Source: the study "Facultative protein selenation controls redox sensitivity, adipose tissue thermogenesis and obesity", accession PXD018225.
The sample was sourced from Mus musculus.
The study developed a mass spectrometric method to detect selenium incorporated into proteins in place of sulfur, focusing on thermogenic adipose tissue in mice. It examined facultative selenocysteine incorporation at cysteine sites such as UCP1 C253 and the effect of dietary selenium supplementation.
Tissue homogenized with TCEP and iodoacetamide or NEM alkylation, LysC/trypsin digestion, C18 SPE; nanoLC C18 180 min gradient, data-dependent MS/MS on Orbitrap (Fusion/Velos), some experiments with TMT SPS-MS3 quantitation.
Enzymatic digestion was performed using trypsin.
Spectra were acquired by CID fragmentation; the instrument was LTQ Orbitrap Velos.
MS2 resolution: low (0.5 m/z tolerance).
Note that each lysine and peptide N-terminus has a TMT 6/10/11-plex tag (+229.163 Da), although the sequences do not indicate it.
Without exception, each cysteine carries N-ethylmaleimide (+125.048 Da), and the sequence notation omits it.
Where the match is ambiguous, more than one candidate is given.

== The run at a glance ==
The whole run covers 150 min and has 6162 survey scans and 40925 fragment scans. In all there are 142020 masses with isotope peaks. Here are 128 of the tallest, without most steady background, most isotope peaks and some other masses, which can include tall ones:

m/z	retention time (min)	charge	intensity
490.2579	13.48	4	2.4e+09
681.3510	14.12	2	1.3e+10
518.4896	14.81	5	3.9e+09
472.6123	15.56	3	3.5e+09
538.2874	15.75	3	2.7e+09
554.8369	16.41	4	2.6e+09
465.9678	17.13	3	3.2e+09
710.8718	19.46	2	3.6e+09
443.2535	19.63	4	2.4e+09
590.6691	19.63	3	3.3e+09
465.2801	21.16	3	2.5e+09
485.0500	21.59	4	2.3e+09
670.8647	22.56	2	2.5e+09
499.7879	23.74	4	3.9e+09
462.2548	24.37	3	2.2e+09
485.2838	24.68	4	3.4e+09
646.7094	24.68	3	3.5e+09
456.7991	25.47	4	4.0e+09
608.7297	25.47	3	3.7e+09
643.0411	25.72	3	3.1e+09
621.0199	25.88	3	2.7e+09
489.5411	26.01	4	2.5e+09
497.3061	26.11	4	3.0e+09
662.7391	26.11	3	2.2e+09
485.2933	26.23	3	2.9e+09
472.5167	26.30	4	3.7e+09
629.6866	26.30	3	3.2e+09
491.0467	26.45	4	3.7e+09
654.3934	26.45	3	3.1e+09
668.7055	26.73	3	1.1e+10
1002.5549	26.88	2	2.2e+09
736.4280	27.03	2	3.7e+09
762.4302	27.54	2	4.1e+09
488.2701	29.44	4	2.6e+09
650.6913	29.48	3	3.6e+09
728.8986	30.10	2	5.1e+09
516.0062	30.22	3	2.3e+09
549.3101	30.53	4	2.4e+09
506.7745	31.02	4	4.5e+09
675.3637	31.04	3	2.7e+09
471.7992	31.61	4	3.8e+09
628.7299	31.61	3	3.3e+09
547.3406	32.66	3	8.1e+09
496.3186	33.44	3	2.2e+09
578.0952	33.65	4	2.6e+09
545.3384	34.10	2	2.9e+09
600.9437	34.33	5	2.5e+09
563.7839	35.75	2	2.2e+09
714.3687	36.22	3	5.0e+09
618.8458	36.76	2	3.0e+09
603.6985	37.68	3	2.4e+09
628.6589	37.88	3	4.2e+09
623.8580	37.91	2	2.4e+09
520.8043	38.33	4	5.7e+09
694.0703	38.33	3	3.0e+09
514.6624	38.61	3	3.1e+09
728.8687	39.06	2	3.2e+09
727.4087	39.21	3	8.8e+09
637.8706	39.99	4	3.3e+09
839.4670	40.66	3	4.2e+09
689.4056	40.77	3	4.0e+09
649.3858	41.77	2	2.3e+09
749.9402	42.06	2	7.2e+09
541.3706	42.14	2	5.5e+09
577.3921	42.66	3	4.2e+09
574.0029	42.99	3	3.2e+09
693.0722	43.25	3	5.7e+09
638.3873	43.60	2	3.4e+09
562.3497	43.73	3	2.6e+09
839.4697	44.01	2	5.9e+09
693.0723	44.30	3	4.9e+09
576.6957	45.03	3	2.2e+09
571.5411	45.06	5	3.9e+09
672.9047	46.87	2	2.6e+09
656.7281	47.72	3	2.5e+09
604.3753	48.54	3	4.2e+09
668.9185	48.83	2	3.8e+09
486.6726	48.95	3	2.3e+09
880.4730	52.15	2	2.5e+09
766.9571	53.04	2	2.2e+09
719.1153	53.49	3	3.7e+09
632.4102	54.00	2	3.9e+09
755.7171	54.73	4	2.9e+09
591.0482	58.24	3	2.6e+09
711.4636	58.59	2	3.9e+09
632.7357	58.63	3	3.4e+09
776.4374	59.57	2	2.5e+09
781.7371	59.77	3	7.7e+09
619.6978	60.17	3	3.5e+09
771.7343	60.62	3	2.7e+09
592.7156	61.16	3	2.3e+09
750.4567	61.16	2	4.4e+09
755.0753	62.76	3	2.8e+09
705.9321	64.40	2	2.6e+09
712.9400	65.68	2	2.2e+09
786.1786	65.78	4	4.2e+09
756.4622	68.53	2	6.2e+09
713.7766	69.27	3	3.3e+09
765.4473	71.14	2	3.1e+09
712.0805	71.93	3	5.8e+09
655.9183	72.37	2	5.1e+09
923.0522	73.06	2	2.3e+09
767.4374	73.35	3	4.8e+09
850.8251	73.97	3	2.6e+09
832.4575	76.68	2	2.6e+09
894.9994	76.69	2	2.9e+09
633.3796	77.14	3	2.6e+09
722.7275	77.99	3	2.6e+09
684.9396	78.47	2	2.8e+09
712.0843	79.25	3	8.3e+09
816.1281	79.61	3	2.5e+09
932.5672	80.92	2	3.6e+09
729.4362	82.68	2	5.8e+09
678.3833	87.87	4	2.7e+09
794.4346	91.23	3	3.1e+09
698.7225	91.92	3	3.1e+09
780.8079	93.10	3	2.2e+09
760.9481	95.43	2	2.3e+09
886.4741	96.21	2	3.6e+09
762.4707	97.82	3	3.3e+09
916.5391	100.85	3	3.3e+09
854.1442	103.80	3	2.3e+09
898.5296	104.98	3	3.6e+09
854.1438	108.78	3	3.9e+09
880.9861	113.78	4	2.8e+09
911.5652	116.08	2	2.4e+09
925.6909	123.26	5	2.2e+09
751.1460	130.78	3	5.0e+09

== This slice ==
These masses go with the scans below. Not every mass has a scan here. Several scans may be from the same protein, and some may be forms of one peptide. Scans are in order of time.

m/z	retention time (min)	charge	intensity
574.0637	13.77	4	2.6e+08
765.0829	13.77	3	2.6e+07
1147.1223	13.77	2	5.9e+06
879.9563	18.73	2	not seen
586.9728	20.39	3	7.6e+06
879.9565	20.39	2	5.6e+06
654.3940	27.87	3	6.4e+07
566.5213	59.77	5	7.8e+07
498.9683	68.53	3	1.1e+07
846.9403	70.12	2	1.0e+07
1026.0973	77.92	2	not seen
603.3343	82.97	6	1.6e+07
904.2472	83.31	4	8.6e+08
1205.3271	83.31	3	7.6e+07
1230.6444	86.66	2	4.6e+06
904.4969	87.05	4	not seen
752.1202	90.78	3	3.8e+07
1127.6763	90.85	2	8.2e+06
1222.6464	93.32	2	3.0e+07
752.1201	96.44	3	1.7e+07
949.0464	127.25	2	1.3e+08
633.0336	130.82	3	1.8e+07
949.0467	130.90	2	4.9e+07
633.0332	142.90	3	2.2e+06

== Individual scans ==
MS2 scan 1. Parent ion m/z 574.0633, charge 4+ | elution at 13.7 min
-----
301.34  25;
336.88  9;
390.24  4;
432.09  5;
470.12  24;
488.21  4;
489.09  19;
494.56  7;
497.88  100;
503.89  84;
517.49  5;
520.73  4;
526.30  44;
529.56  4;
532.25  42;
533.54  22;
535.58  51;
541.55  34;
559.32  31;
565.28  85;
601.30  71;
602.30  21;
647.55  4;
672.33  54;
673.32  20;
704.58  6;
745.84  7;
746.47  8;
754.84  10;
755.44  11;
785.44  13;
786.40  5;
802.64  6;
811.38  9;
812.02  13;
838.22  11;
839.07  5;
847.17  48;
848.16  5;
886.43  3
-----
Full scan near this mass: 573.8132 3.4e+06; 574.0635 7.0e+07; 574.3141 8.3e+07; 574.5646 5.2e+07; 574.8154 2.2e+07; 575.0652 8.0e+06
Candidate sequences:
1. KNNIHCNTIAPNAGSR (confidence 99%)
Source protein: Peroxisomal multifunctional enzyme type 2 (Hsd17b4, P51660)
Fragment assignments: {"y7(2+)": 336.88, "y4": 390.24, "b8(3+)": 503.89, "b5(2+)": 533.54, "b9(3+)": 541.55, "a1": 559.32, "b10(3+)": 565.28, "y6": 601.30, "y6 iso1": 602.30, "b6(2+)": 647.55, "y7": 672.33, "y7 iso1": 673.32, "b7(2+)": 704.58, "b8(2+)": 754.84, "y8": 785.44, "y8 iso1": 786.40, "b9(2+)": 811.38, "b10-H2O(2+)": 838.22, "b10(2+)": 847.17, "y9": 886.43}

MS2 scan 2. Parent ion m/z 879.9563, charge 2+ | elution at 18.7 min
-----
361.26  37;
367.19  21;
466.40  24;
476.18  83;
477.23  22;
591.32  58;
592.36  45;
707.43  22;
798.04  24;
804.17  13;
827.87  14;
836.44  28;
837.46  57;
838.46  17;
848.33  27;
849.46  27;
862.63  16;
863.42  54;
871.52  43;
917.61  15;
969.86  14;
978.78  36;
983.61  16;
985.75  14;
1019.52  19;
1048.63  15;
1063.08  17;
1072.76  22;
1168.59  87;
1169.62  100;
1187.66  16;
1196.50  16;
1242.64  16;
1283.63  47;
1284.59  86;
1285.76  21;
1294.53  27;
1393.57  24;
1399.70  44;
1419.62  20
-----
Candidate sequences:
1. HVLQQFADN[Deamidated]DVSR (confidence 95%)
Source protein: Peroxisomal multifunctional enzyme type 2 (Hsd17b4, P51660)
Fragment assignments: {"y3": 361.26, "b1": 367.19, "b2": 466.40, "y4": 476.18, "y4 iso1": 477.23, "y5": 591.32, "b4": 707.43, "b8": 1168.59, "b9": 1283.63}

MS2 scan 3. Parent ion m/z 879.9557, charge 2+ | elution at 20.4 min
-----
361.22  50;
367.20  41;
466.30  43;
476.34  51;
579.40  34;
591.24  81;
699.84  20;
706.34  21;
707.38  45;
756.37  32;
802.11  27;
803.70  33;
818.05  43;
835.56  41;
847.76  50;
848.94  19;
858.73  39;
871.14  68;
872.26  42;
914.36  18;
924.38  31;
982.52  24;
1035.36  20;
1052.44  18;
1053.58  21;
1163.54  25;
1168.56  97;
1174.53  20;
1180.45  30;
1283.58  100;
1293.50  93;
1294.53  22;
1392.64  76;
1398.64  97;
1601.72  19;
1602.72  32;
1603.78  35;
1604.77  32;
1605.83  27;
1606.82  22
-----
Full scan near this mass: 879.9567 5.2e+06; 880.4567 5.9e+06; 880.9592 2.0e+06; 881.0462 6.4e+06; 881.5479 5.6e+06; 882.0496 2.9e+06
Same precursor as scan 2, but 2 min later. Recurring here: that scan's b1, b2, b4, b8, b9, y3, y4 and y5.
Candidate sequences:
1. HVLQQFADN[Deamidated]DVSR (confidence 99%)
Source protein: Peroxisomal multifunctional enzyme type 2 (Hsd17b4, P51660)
Fragment assignments: {"y3": 361.22, "b1": 367.20, "b2": 466.30, "y4": 476.34, "b3": 579.40, "y5": 591.24, "b10(2+)": 699.84, "y6": 706.34, "b4": 707.38, "b5": 835.56, "parent-H2O(2+)": 871.14, "y8": 924.38, "b6": 982.52, "y9-NH3": 1035.36, "y9": 1052.44, "b7": 1053.58, "y10-NH3": 1163.54, "b8": 1168.56, "y10": 1180.45, "b9": 1283.58, "y11": 1293.50, "y11 iso1": 1294.53, "y12": 1392.64, "b10": 1398.64}

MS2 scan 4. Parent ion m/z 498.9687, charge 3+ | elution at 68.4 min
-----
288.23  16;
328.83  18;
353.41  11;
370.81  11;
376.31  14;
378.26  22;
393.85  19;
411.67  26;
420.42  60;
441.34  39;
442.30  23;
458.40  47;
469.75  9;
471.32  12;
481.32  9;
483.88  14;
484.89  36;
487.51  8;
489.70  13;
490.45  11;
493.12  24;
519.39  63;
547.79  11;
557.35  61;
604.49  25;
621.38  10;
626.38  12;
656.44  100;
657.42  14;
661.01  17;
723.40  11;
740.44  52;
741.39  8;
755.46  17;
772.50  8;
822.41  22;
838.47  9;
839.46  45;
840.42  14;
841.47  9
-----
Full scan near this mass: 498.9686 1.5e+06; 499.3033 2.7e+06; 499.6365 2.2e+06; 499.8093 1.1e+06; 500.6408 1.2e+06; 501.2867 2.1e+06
Candidate sequences:
1. IDVVVNN[Ammonia-loss]AGILR (confidence 45%)
2. IDVVVN[Ammonia-loss]NAGILR (confidence 25%)
Source protein: Peroxisomal multifunctional enzyme type 2 (Hsd17b4, P51660), if the peptide is right
Fragment assignments (top candidate): {"y2": 288.23, "y7(2+)": 370.81, "y8(2+)": 420.42, "y4 or b2": 458.40, "y9(2+)": 469.75, "b7(2+)": 483.88, "parent-H2O(3+)": 493.12, "y10(2+) or b8(2+)": 519.39, "b9(2+)": 547.79, "b3": 557.35, "b10(2+)": 604.49, "y6": 626.38, "b4": 656.44, "b4 iso1": 657.42, "b11(2+)": 661.01, "y7-NH3": 723.40, "y7": 740.44, "y7 iso1": 741.39, "b5": 755.46, "y8": 839.46, "y8 iso1": 840.42}

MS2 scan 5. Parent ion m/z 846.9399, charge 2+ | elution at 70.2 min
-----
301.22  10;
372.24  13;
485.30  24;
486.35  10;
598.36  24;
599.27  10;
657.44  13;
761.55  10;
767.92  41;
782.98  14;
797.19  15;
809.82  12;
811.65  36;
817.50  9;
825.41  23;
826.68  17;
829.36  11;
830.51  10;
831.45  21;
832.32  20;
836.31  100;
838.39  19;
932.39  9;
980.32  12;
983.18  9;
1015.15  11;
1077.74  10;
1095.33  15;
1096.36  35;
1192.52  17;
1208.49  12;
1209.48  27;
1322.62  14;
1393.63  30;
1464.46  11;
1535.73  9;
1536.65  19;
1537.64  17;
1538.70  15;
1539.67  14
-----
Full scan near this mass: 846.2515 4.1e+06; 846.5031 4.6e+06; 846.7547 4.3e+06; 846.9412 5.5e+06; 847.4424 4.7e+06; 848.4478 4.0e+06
Candidate sequences:
1. AALIYTCTVCR (confidence 99%)
Source protein: Zinc finger protein 706 (Znf706, Q9D115)
Fragment assignments: {"b1": 301.22, "b2": 372.24, "b3": 485.30, "b3 iso1": 486.35, "b4": 598.36, "b4 iso1": 599.27, "b5": 761.55, "y5": 831.45, "y6": 932.39, "y7": 1095.33, "y8": 1208.49}

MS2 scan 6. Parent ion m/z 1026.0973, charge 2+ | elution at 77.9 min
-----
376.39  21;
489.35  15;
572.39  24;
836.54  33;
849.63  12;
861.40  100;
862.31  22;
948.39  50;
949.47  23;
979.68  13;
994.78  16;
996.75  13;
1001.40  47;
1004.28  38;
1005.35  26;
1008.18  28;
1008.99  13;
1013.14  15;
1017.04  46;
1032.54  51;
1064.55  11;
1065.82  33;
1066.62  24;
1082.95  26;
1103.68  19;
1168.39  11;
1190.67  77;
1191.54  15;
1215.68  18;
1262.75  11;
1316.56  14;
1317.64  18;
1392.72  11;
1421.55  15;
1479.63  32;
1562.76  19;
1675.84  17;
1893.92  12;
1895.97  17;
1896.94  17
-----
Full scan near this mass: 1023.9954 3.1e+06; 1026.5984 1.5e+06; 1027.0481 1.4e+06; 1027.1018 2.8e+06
Candidate sequences:
1. TLQSSDSAPVSFLLK (confidence 99%)
Source protein: Dimethylaniline monooxygenase [N-oxide-forming] 2 (Fmo2, Q8K2I3)
Fragment assignments: {"y1": 376.39, "y2": 489.35, "b3": 572.39, "y5": 836.54, "b6": 861.40, "b6 iso1": 862.31, "b7": 948.39, "b7 iso1": 949.47, "b8-H2O": 1001.40, "parent-H2O(2+)": 1017.04, "y7": 1032.54, "y8": 1103.68, "y9": 1190.67, "y9 iso1": 1191.54, "b10": 1215.68, "y11": 1392.72, "y12": 1479.63, "b13": 1562.76, "b14": 1675.84}

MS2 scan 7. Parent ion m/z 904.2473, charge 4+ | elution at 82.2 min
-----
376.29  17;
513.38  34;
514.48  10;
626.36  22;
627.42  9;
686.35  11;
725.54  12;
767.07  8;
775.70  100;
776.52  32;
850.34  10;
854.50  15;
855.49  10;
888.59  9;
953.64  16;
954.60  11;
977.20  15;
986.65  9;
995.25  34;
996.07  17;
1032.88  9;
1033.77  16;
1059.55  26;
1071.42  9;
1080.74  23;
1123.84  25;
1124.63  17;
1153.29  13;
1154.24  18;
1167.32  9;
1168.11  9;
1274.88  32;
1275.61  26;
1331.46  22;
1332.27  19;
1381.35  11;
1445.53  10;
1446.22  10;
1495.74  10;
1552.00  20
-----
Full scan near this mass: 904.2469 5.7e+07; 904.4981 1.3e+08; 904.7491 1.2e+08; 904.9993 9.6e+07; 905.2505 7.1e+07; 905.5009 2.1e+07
Candidate sequences:
1. ICDFSNASKPQTIQESTGGIVEVLHK (confidence 99%)
Source protein: Peroxisomal multifunctional enzyme type 2 (Hsd17b4, P51660)
Fragment assignments: {"y1": 376.29, "y2": 513.38, "y2 iso1": 514.48, "y3": 626.36, "y3 iso1": 627.42, "b3": 686.35, "y4": 725.54, "b9(2+)": 775.70, "y5": 854.50, "y5 iso1": 855.49, "y6": 953.64, "y6 iso1": 954.60, "y23(3+)": 977.20, "b13(2+)": 995.25, "b14(2+)": 1059.55, "b15(2+) or y8": 1123.84, "b16(2+)": 1167.32, "b19(2+)": 1274.88, "b20(2+)": 1331.46, "b22(2+)": 1445.53}

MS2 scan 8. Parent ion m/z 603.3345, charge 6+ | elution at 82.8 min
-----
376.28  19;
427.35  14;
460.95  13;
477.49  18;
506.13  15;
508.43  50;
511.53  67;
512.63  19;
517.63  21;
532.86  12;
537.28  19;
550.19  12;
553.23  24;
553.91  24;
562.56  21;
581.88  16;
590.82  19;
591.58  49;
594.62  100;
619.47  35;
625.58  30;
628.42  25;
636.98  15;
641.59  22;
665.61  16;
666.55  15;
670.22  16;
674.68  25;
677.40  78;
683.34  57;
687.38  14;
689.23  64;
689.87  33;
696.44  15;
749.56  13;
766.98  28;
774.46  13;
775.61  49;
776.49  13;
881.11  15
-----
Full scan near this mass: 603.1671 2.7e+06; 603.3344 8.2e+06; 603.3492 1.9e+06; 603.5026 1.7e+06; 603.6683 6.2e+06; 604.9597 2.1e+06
Candidate sequences:
1. ICDFSNASKPQTIQESTGGIVEVLHK via the M+1 peak (confidence 75%)
Source protein: Peroxisomal multifunctional enzyme type 2 (Hsd17b4, P51660), if the peptide is right
Fragment assignments: {"y1": 376.28, "y6(2+)": 477.49, "y8(2+)": 562.56, "y10(2+)": 641.59, "y17(3+)": 689.23, "b9(2+)": 775.61}

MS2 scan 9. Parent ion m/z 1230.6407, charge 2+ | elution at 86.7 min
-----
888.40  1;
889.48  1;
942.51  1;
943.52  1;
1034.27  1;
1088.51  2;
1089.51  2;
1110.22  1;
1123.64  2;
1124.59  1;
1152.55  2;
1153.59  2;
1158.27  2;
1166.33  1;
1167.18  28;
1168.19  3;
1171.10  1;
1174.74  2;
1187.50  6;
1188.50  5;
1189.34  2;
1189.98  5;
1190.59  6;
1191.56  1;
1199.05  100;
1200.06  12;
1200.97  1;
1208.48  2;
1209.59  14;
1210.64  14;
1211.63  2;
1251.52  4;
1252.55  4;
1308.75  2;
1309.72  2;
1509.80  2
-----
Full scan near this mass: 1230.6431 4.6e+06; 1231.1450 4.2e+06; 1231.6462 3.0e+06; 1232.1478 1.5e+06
Candidate sequences:
1. SM[Oxidation]M[Oxidation]NGGLAEVPGLSFNFAK (confidence 60%)
Source protein: Peroxisomal multifunctional enzyme type 2 (Hsd17b4, P51660), if the peptide is right
Fragment assignments: {"b9": 1152.55, "b9 iso1": 1153.59, "y9": 1209.59, "b10": 1251.52, "y10": 1308.75}

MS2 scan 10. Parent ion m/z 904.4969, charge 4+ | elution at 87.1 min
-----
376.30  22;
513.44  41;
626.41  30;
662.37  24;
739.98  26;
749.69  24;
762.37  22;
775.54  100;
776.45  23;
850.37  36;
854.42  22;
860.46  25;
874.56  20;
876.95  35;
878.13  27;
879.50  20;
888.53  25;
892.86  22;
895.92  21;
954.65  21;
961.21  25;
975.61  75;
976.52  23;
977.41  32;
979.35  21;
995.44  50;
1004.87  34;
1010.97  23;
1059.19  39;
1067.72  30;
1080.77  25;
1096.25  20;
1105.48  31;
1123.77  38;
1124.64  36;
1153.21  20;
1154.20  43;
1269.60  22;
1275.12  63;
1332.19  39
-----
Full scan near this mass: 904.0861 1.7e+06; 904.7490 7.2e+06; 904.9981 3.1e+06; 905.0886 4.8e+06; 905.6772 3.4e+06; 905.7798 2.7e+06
Candidate sequences:
1. ICDFSNASKPQTIQESTGGIVEVLHK via the M+1 peak (confidence 70%)
2. ICDFSNASKPQ[Deamidated]TIQESTGGIVEVLHK (confidence 10%)
3. ICDFSN[Deamidated]ASKPQTIQESTGGIVEVLHK (confidence 5%)
Source protein: Peroxisomal multifunctional enzyme type 2 (Hsd17b4, P51660)
Fragment assignments (top candidate): {"y1": 376.30, "y2": 513.44, "y3": 626.41, "y12(2+)": 749.69, "b9(2+)": 775.54, "y5": 854.42, "b13(2+)": 995.44, "b14(2+)": 1059.19, "b7": 1105.48, "y8": 1123.77, "b19(2+)": 1275.12}

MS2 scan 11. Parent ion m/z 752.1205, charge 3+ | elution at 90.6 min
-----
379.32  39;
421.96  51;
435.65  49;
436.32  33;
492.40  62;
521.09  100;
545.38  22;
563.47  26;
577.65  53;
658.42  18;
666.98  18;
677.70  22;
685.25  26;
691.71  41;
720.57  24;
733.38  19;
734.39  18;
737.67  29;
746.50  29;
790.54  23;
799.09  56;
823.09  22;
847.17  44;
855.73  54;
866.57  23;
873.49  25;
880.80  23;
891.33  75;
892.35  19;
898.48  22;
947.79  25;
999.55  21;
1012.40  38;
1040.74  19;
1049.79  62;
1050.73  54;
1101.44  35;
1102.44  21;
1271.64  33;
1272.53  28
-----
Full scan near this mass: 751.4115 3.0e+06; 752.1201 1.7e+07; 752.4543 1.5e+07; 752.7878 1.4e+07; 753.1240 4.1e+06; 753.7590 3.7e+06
Candidate sequences:
1. KLGILGLCNTLAIEGR (confidence 99%)
Source protein: Peroxisomal multifunctional enzyme type 2 (Hsd17b4, P51660)
Fragment assignments: {"b3(2+)": 379.32, "b5(2+)": 492.40, "b6(2+)": 521.09, "y5": 545.38, "b7(2+)": 577.65, "y6": 658.42, "b8(2+)": 691.71, "parent-H2O(3+)": 746.50, "b10(2+)": 799.09, "b11(2+)": 855.73, "y8": 873.49, "b12(2+)": 891.33, "b13(2+)": 947.79, "b14(2+)": 1012.40, "b6 or b15(2+)": 1040.74, "y9": 1101.44, "y9 iso1": 1102.44, "y11": 1271.64, "y11 iso1": 1272.53}

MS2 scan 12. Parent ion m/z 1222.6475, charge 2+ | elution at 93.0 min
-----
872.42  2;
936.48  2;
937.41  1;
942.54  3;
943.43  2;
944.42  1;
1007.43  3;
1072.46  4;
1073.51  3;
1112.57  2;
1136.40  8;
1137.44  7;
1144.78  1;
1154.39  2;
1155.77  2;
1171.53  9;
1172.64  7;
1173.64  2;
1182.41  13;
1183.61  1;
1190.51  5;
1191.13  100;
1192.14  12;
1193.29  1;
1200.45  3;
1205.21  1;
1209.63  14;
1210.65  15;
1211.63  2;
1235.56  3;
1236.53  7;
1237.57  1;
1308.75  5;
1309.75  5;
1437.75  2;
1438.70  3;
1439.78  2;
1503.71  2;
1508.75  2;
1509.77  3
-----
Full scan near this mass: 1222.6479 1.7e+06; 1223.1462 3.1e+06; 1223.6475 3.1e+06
Candidate sequences:
1. SMM[Oxidation]NGGLAEVPGLSFNFAK (confidence 45%)
2. SM[Oxidation]MNGGLAEVPGLSFNFAK (confidence 40%)
Source protein: Peroxisomal multifunctional enzyme type 2 (Hsd17b4, P51660)
Fragment assignments (top candidate): {"y6": 942.54, "y6 iso1": 943.43, "b8": 1007.43, "y8": 1112.57, "b9": 1136.40, "y9": 1209.63, "b10": 1235.56, "y10": 1308.75, "y12": 1508.75}

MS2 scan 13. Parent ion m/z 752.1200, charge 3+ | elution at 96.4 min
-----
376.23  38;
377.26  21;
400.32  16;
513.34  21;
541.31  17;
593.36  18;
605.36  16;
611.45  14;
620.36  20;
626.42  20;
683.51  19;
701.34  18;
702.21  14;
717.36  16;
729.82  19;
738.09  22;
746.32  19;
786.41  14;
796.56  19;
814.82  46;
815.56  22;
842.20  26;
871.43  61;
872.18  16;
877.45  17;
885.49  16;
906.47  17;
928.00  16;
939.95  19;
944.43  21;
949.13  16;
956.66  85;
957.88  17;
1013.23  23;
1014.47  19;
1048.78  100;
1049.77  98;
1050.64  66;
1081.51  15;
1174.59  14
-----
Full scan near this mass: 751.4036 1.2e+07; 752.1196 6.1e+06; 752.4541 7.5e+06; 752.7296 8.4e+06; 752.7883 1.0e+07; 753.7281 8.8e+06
Candidate sequences:
1. LGILGLCNTLAIEGRK (confidence 90%)
Source protein: Peroxisomal multifunctional enzyme type 2 (Hsd17b4, P51660)
Fragment assignments: {"y1": 376.23, "b2": 400.32, "b3": 513.34, "b9-H2O(2+)": 611.45, "b9(2+)": 620.36, "b4": 626.42, "b5": 683.51, "y10(2+)": 729.82, "parent-H2O(3+)": 746.32, "y11(2+)": 786.41, "b6": 796.56, "y12(2+)": 814.82, "y13(2+)": 871.43, "y6-NH3": 885.49, "y14(2+)": 928.00, "b15(2+)": 939.95, "y15(2+)": 956.66}

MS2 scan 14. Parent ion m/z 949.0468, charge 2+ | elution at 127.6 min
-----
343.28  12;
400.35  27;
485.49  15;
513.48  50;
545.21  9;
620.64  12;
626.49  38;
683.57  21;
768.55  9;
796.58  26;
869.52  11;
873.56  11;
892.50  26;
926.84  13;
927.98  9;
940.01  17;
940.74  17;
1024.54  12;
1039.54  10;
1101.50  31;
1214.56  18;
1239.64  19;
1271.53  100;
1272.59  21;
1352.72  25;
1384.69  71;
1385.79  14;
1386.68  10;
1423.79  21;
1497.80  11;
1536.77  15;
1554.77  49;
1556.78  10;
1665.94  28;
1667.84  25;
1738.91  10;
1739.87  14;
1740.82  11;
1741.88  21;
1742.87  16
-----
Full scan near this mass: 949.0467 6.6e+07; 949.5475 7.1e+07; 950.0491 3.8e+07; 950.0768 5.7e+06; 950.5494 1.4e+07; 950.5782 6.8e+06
Compared with scan 13, the neutral mass is about 357.26 Da lighter. Recurring here: scan 13's b2, b3, b4, b5 and b6.
Candidate sequences:
1. LGILGLCNTLAIEGR (confidence 99%)
Source protein: Peroxisomal multifunctional enzyme type 2 (Hsd17b4, P51660)
Fragment assignments: {"b1": 343.28, "b2": 400.35, "b3": 513.48, "y5": 545.21, "b4": 626.49, "b5": 683.57, "a6": 768.55, "b6": 796.58, "y8": 873.56, "parent-H2O(2+)": 940.01, "b7": 1024.54, "y9": 1101.50, "y10": 1214.56, "b9": 1239.64, "y11": 1271.53, "y11 iso1": 1272.59, "b10": 1352.72, "y12": 1384.69, "y12 iso1": 1385.79, "b11": 1423.79, "y13": 1497.80, "b12 or y14-H2O": 1536.77, "y14": 1554.77, "b13": 1665.94}

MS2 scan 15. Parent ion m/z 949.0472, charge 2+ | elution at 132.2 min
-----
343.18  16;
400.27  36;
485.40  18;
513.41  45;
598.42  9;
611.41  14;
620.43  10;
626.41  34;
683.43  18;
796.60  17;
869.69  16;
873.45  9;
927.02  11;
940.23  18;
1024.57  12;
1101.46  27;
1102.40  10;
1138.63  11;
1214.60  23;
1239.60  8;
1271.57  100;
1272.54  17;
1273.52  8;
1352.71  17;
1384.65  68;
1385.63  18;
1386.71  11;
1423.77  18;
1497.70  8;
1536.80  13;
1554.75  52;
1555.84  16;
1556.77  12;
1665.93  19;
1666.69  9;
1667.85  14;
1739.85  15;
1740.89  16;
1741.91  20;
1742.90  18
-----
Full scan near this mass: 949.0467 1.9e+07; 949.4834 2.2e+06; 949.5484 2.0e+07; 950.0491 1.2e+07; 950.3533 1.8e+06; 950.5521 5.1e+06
The same precursor as scan 14, but 5 min later. The peaks in common include scan 14's b13, y8, y9, y10, y11, y12, y13 and y14.
Candidate sequences:
1. LGILGLCNTLAIEGR (confidence 99%)
Source protein: Peroxisomal multifunctional enzyme type 2 (Hsd17b4, P51660)
Fragment assignments: {"b1": 343.18, "b2": 400.27, "a3": 485.40, "b3": 513.41, "a4": 598.42, "b4": 626.41, "b5": 683.43, "b6": 796.60, "y8": 873.45, "parent-H2O(2+)": 940.23, "b7": 1024.57, "y9": 1101.46, "y9 iso1": 1102.40, "b8": 1138.63, "y10": 1214.60, "b9": 1239.60, "y11": 1271.57, "y11 iso1": 1272.54, "b10": 1352.71, "y12": 1384.65, "y12 iso1": 1385.63, "b11": 1423.77, "y13": 1497.70, "b12 or y14-H2O": 1536.80, "y14": 1554.75, "y14 iso1": 1555.84, "b13": 1665.93}

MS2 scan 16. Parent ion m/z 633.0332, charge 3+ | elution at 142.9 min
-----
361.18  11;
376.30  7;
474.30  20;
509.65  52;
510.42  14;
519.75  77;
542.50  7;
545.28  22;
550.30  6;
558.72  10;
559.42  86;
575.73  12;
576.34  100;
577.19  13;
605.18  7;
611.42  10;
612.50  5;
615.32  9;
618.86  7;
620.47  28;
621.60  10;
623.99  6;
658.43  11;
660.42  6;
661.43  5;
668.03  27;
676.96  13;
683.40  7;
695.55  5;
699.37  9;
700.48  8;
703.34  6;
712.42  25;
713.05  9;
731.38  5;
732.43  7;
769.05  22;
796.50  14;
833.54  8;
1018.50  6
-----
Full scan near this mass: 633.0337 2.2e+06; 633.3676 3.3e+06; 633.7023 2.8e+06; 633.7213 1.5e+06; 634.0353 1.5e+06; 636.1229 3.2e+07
Same neutral mass as scan 14, in a different charge state, but 15 min later. The peaks in common include scan 14's b5, b6 and y5.
Candidate sequences:
1. LGILGLCNTLAIEGR (confidence 90%)
Source protein: Peroxisomal multifunctional enzyme type 2 (Hsd17b4, P51660)
Fragment assignments: {"y3": 361.18, "y4": 474.30, "y5": 545.28, "b9-H2O(2+)": 611.42, "b9(2+)": 620.47, "y6": 658.43, "b10-H2O(2+)": 668.03, "b10(2+)": 676.96, "b5": 683.40, "b11-H2O(2+)": 703.34, "b11(2+)": 712.42, "b12(2+) or y14-H2O(2+)": 769.05, "b6": 796.50, "b13(2+)": 833.54}

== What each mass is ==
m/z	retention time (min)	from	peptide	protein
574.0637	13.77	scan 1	KNNIHCNTIAPNAGSR	Hsd17b4
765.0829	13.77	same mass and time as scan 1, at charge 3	KNNIHCNTIAPNAGSR	Hsd17b4
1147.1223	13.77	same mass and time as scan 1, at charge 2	KNNIHCNTIAPNAGSR	Hsd17b4
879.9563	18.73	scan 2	HVLQQFADN[Deamidated]DVSR	Hsd17b4
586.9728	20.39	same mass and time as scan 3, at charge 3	HVLQQFADN[Deamidated]DVSR	Hsd17b4
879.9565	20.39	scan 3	HVLQQFADN[Deamidated]DVSR	Hsd17b4
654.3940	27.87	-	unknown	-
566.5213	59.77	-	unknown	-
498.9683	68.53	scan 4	IDVVVNN[Ammonia-loss]AGILR (only a guess)	Hsd17b4, if the peptide is right
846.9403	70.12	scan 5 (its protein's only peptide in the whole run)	AALIYTCTVCR	Znf706 (rests on one peptide)
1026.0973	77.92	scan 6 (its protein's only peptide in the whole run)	TLQSSDSAPVSFLLK	Fmo2 (rests on one peptide)
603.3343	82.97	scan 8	ICDFSNASKPQTIQESTGGIVEVLHK via the M+1 peak (uncertain)	Hsd17b4, if the peptide is right
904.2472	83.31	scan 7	ICDFSNASKPQTIQESTGGIVEVLHK	Hsd17b4
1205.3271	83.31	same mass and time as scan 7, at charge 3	ICDFSNASKPQTIQESTGGIVEVLHK	Hsd17b4
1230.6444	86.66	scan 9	SM[Oxidation]M[Oxidation]NGGLAEVPGLSFNFAK (uncertain)	Hsd17b4, if the peptide is right
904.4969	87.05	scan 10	ICDFSNASKPQTIQESTGGIVEVLHK via the M+1 peak (modification uncertain)	Hsd17b4
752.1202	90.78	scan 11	KLGILGLCNTLAIEGR	Hsd17b4
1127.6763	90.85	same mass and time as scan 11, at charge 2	KLGILGLCNTLAIEGR	Hsd17b4
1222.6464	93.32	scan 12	SMM[Oxidation]NGGLAEVPGLSFNFAK (site uncertain)	Hsd17b4
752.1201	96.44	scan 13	LGILGLCNTLAIEGRK	Hsd17b4
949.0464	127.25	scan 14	LGILGLCNTLAIEGR	Hsd17b4
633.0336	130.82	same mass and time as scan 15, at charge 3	LGILGLCNTLAIEGR	Hsd17b4
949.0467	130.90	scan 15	LGILGLCNTLAIEGR	Hsd17b4
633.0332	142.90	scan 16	LGILGLCNTLAIEGR	Hsd17b4

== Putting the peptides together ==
- Scans 1, 2, 3, 7, 10, 11, 12, 13, 14, 15 and 16: 7 peptides of Peroxisomal multifunctional enzyme type 2 (Hsd17b4, P51660). These scans cover residues 168-199, 276-301, 384-402 and 542-554 of its 735 residues. Scans 4, 8 and 9 may belong here too.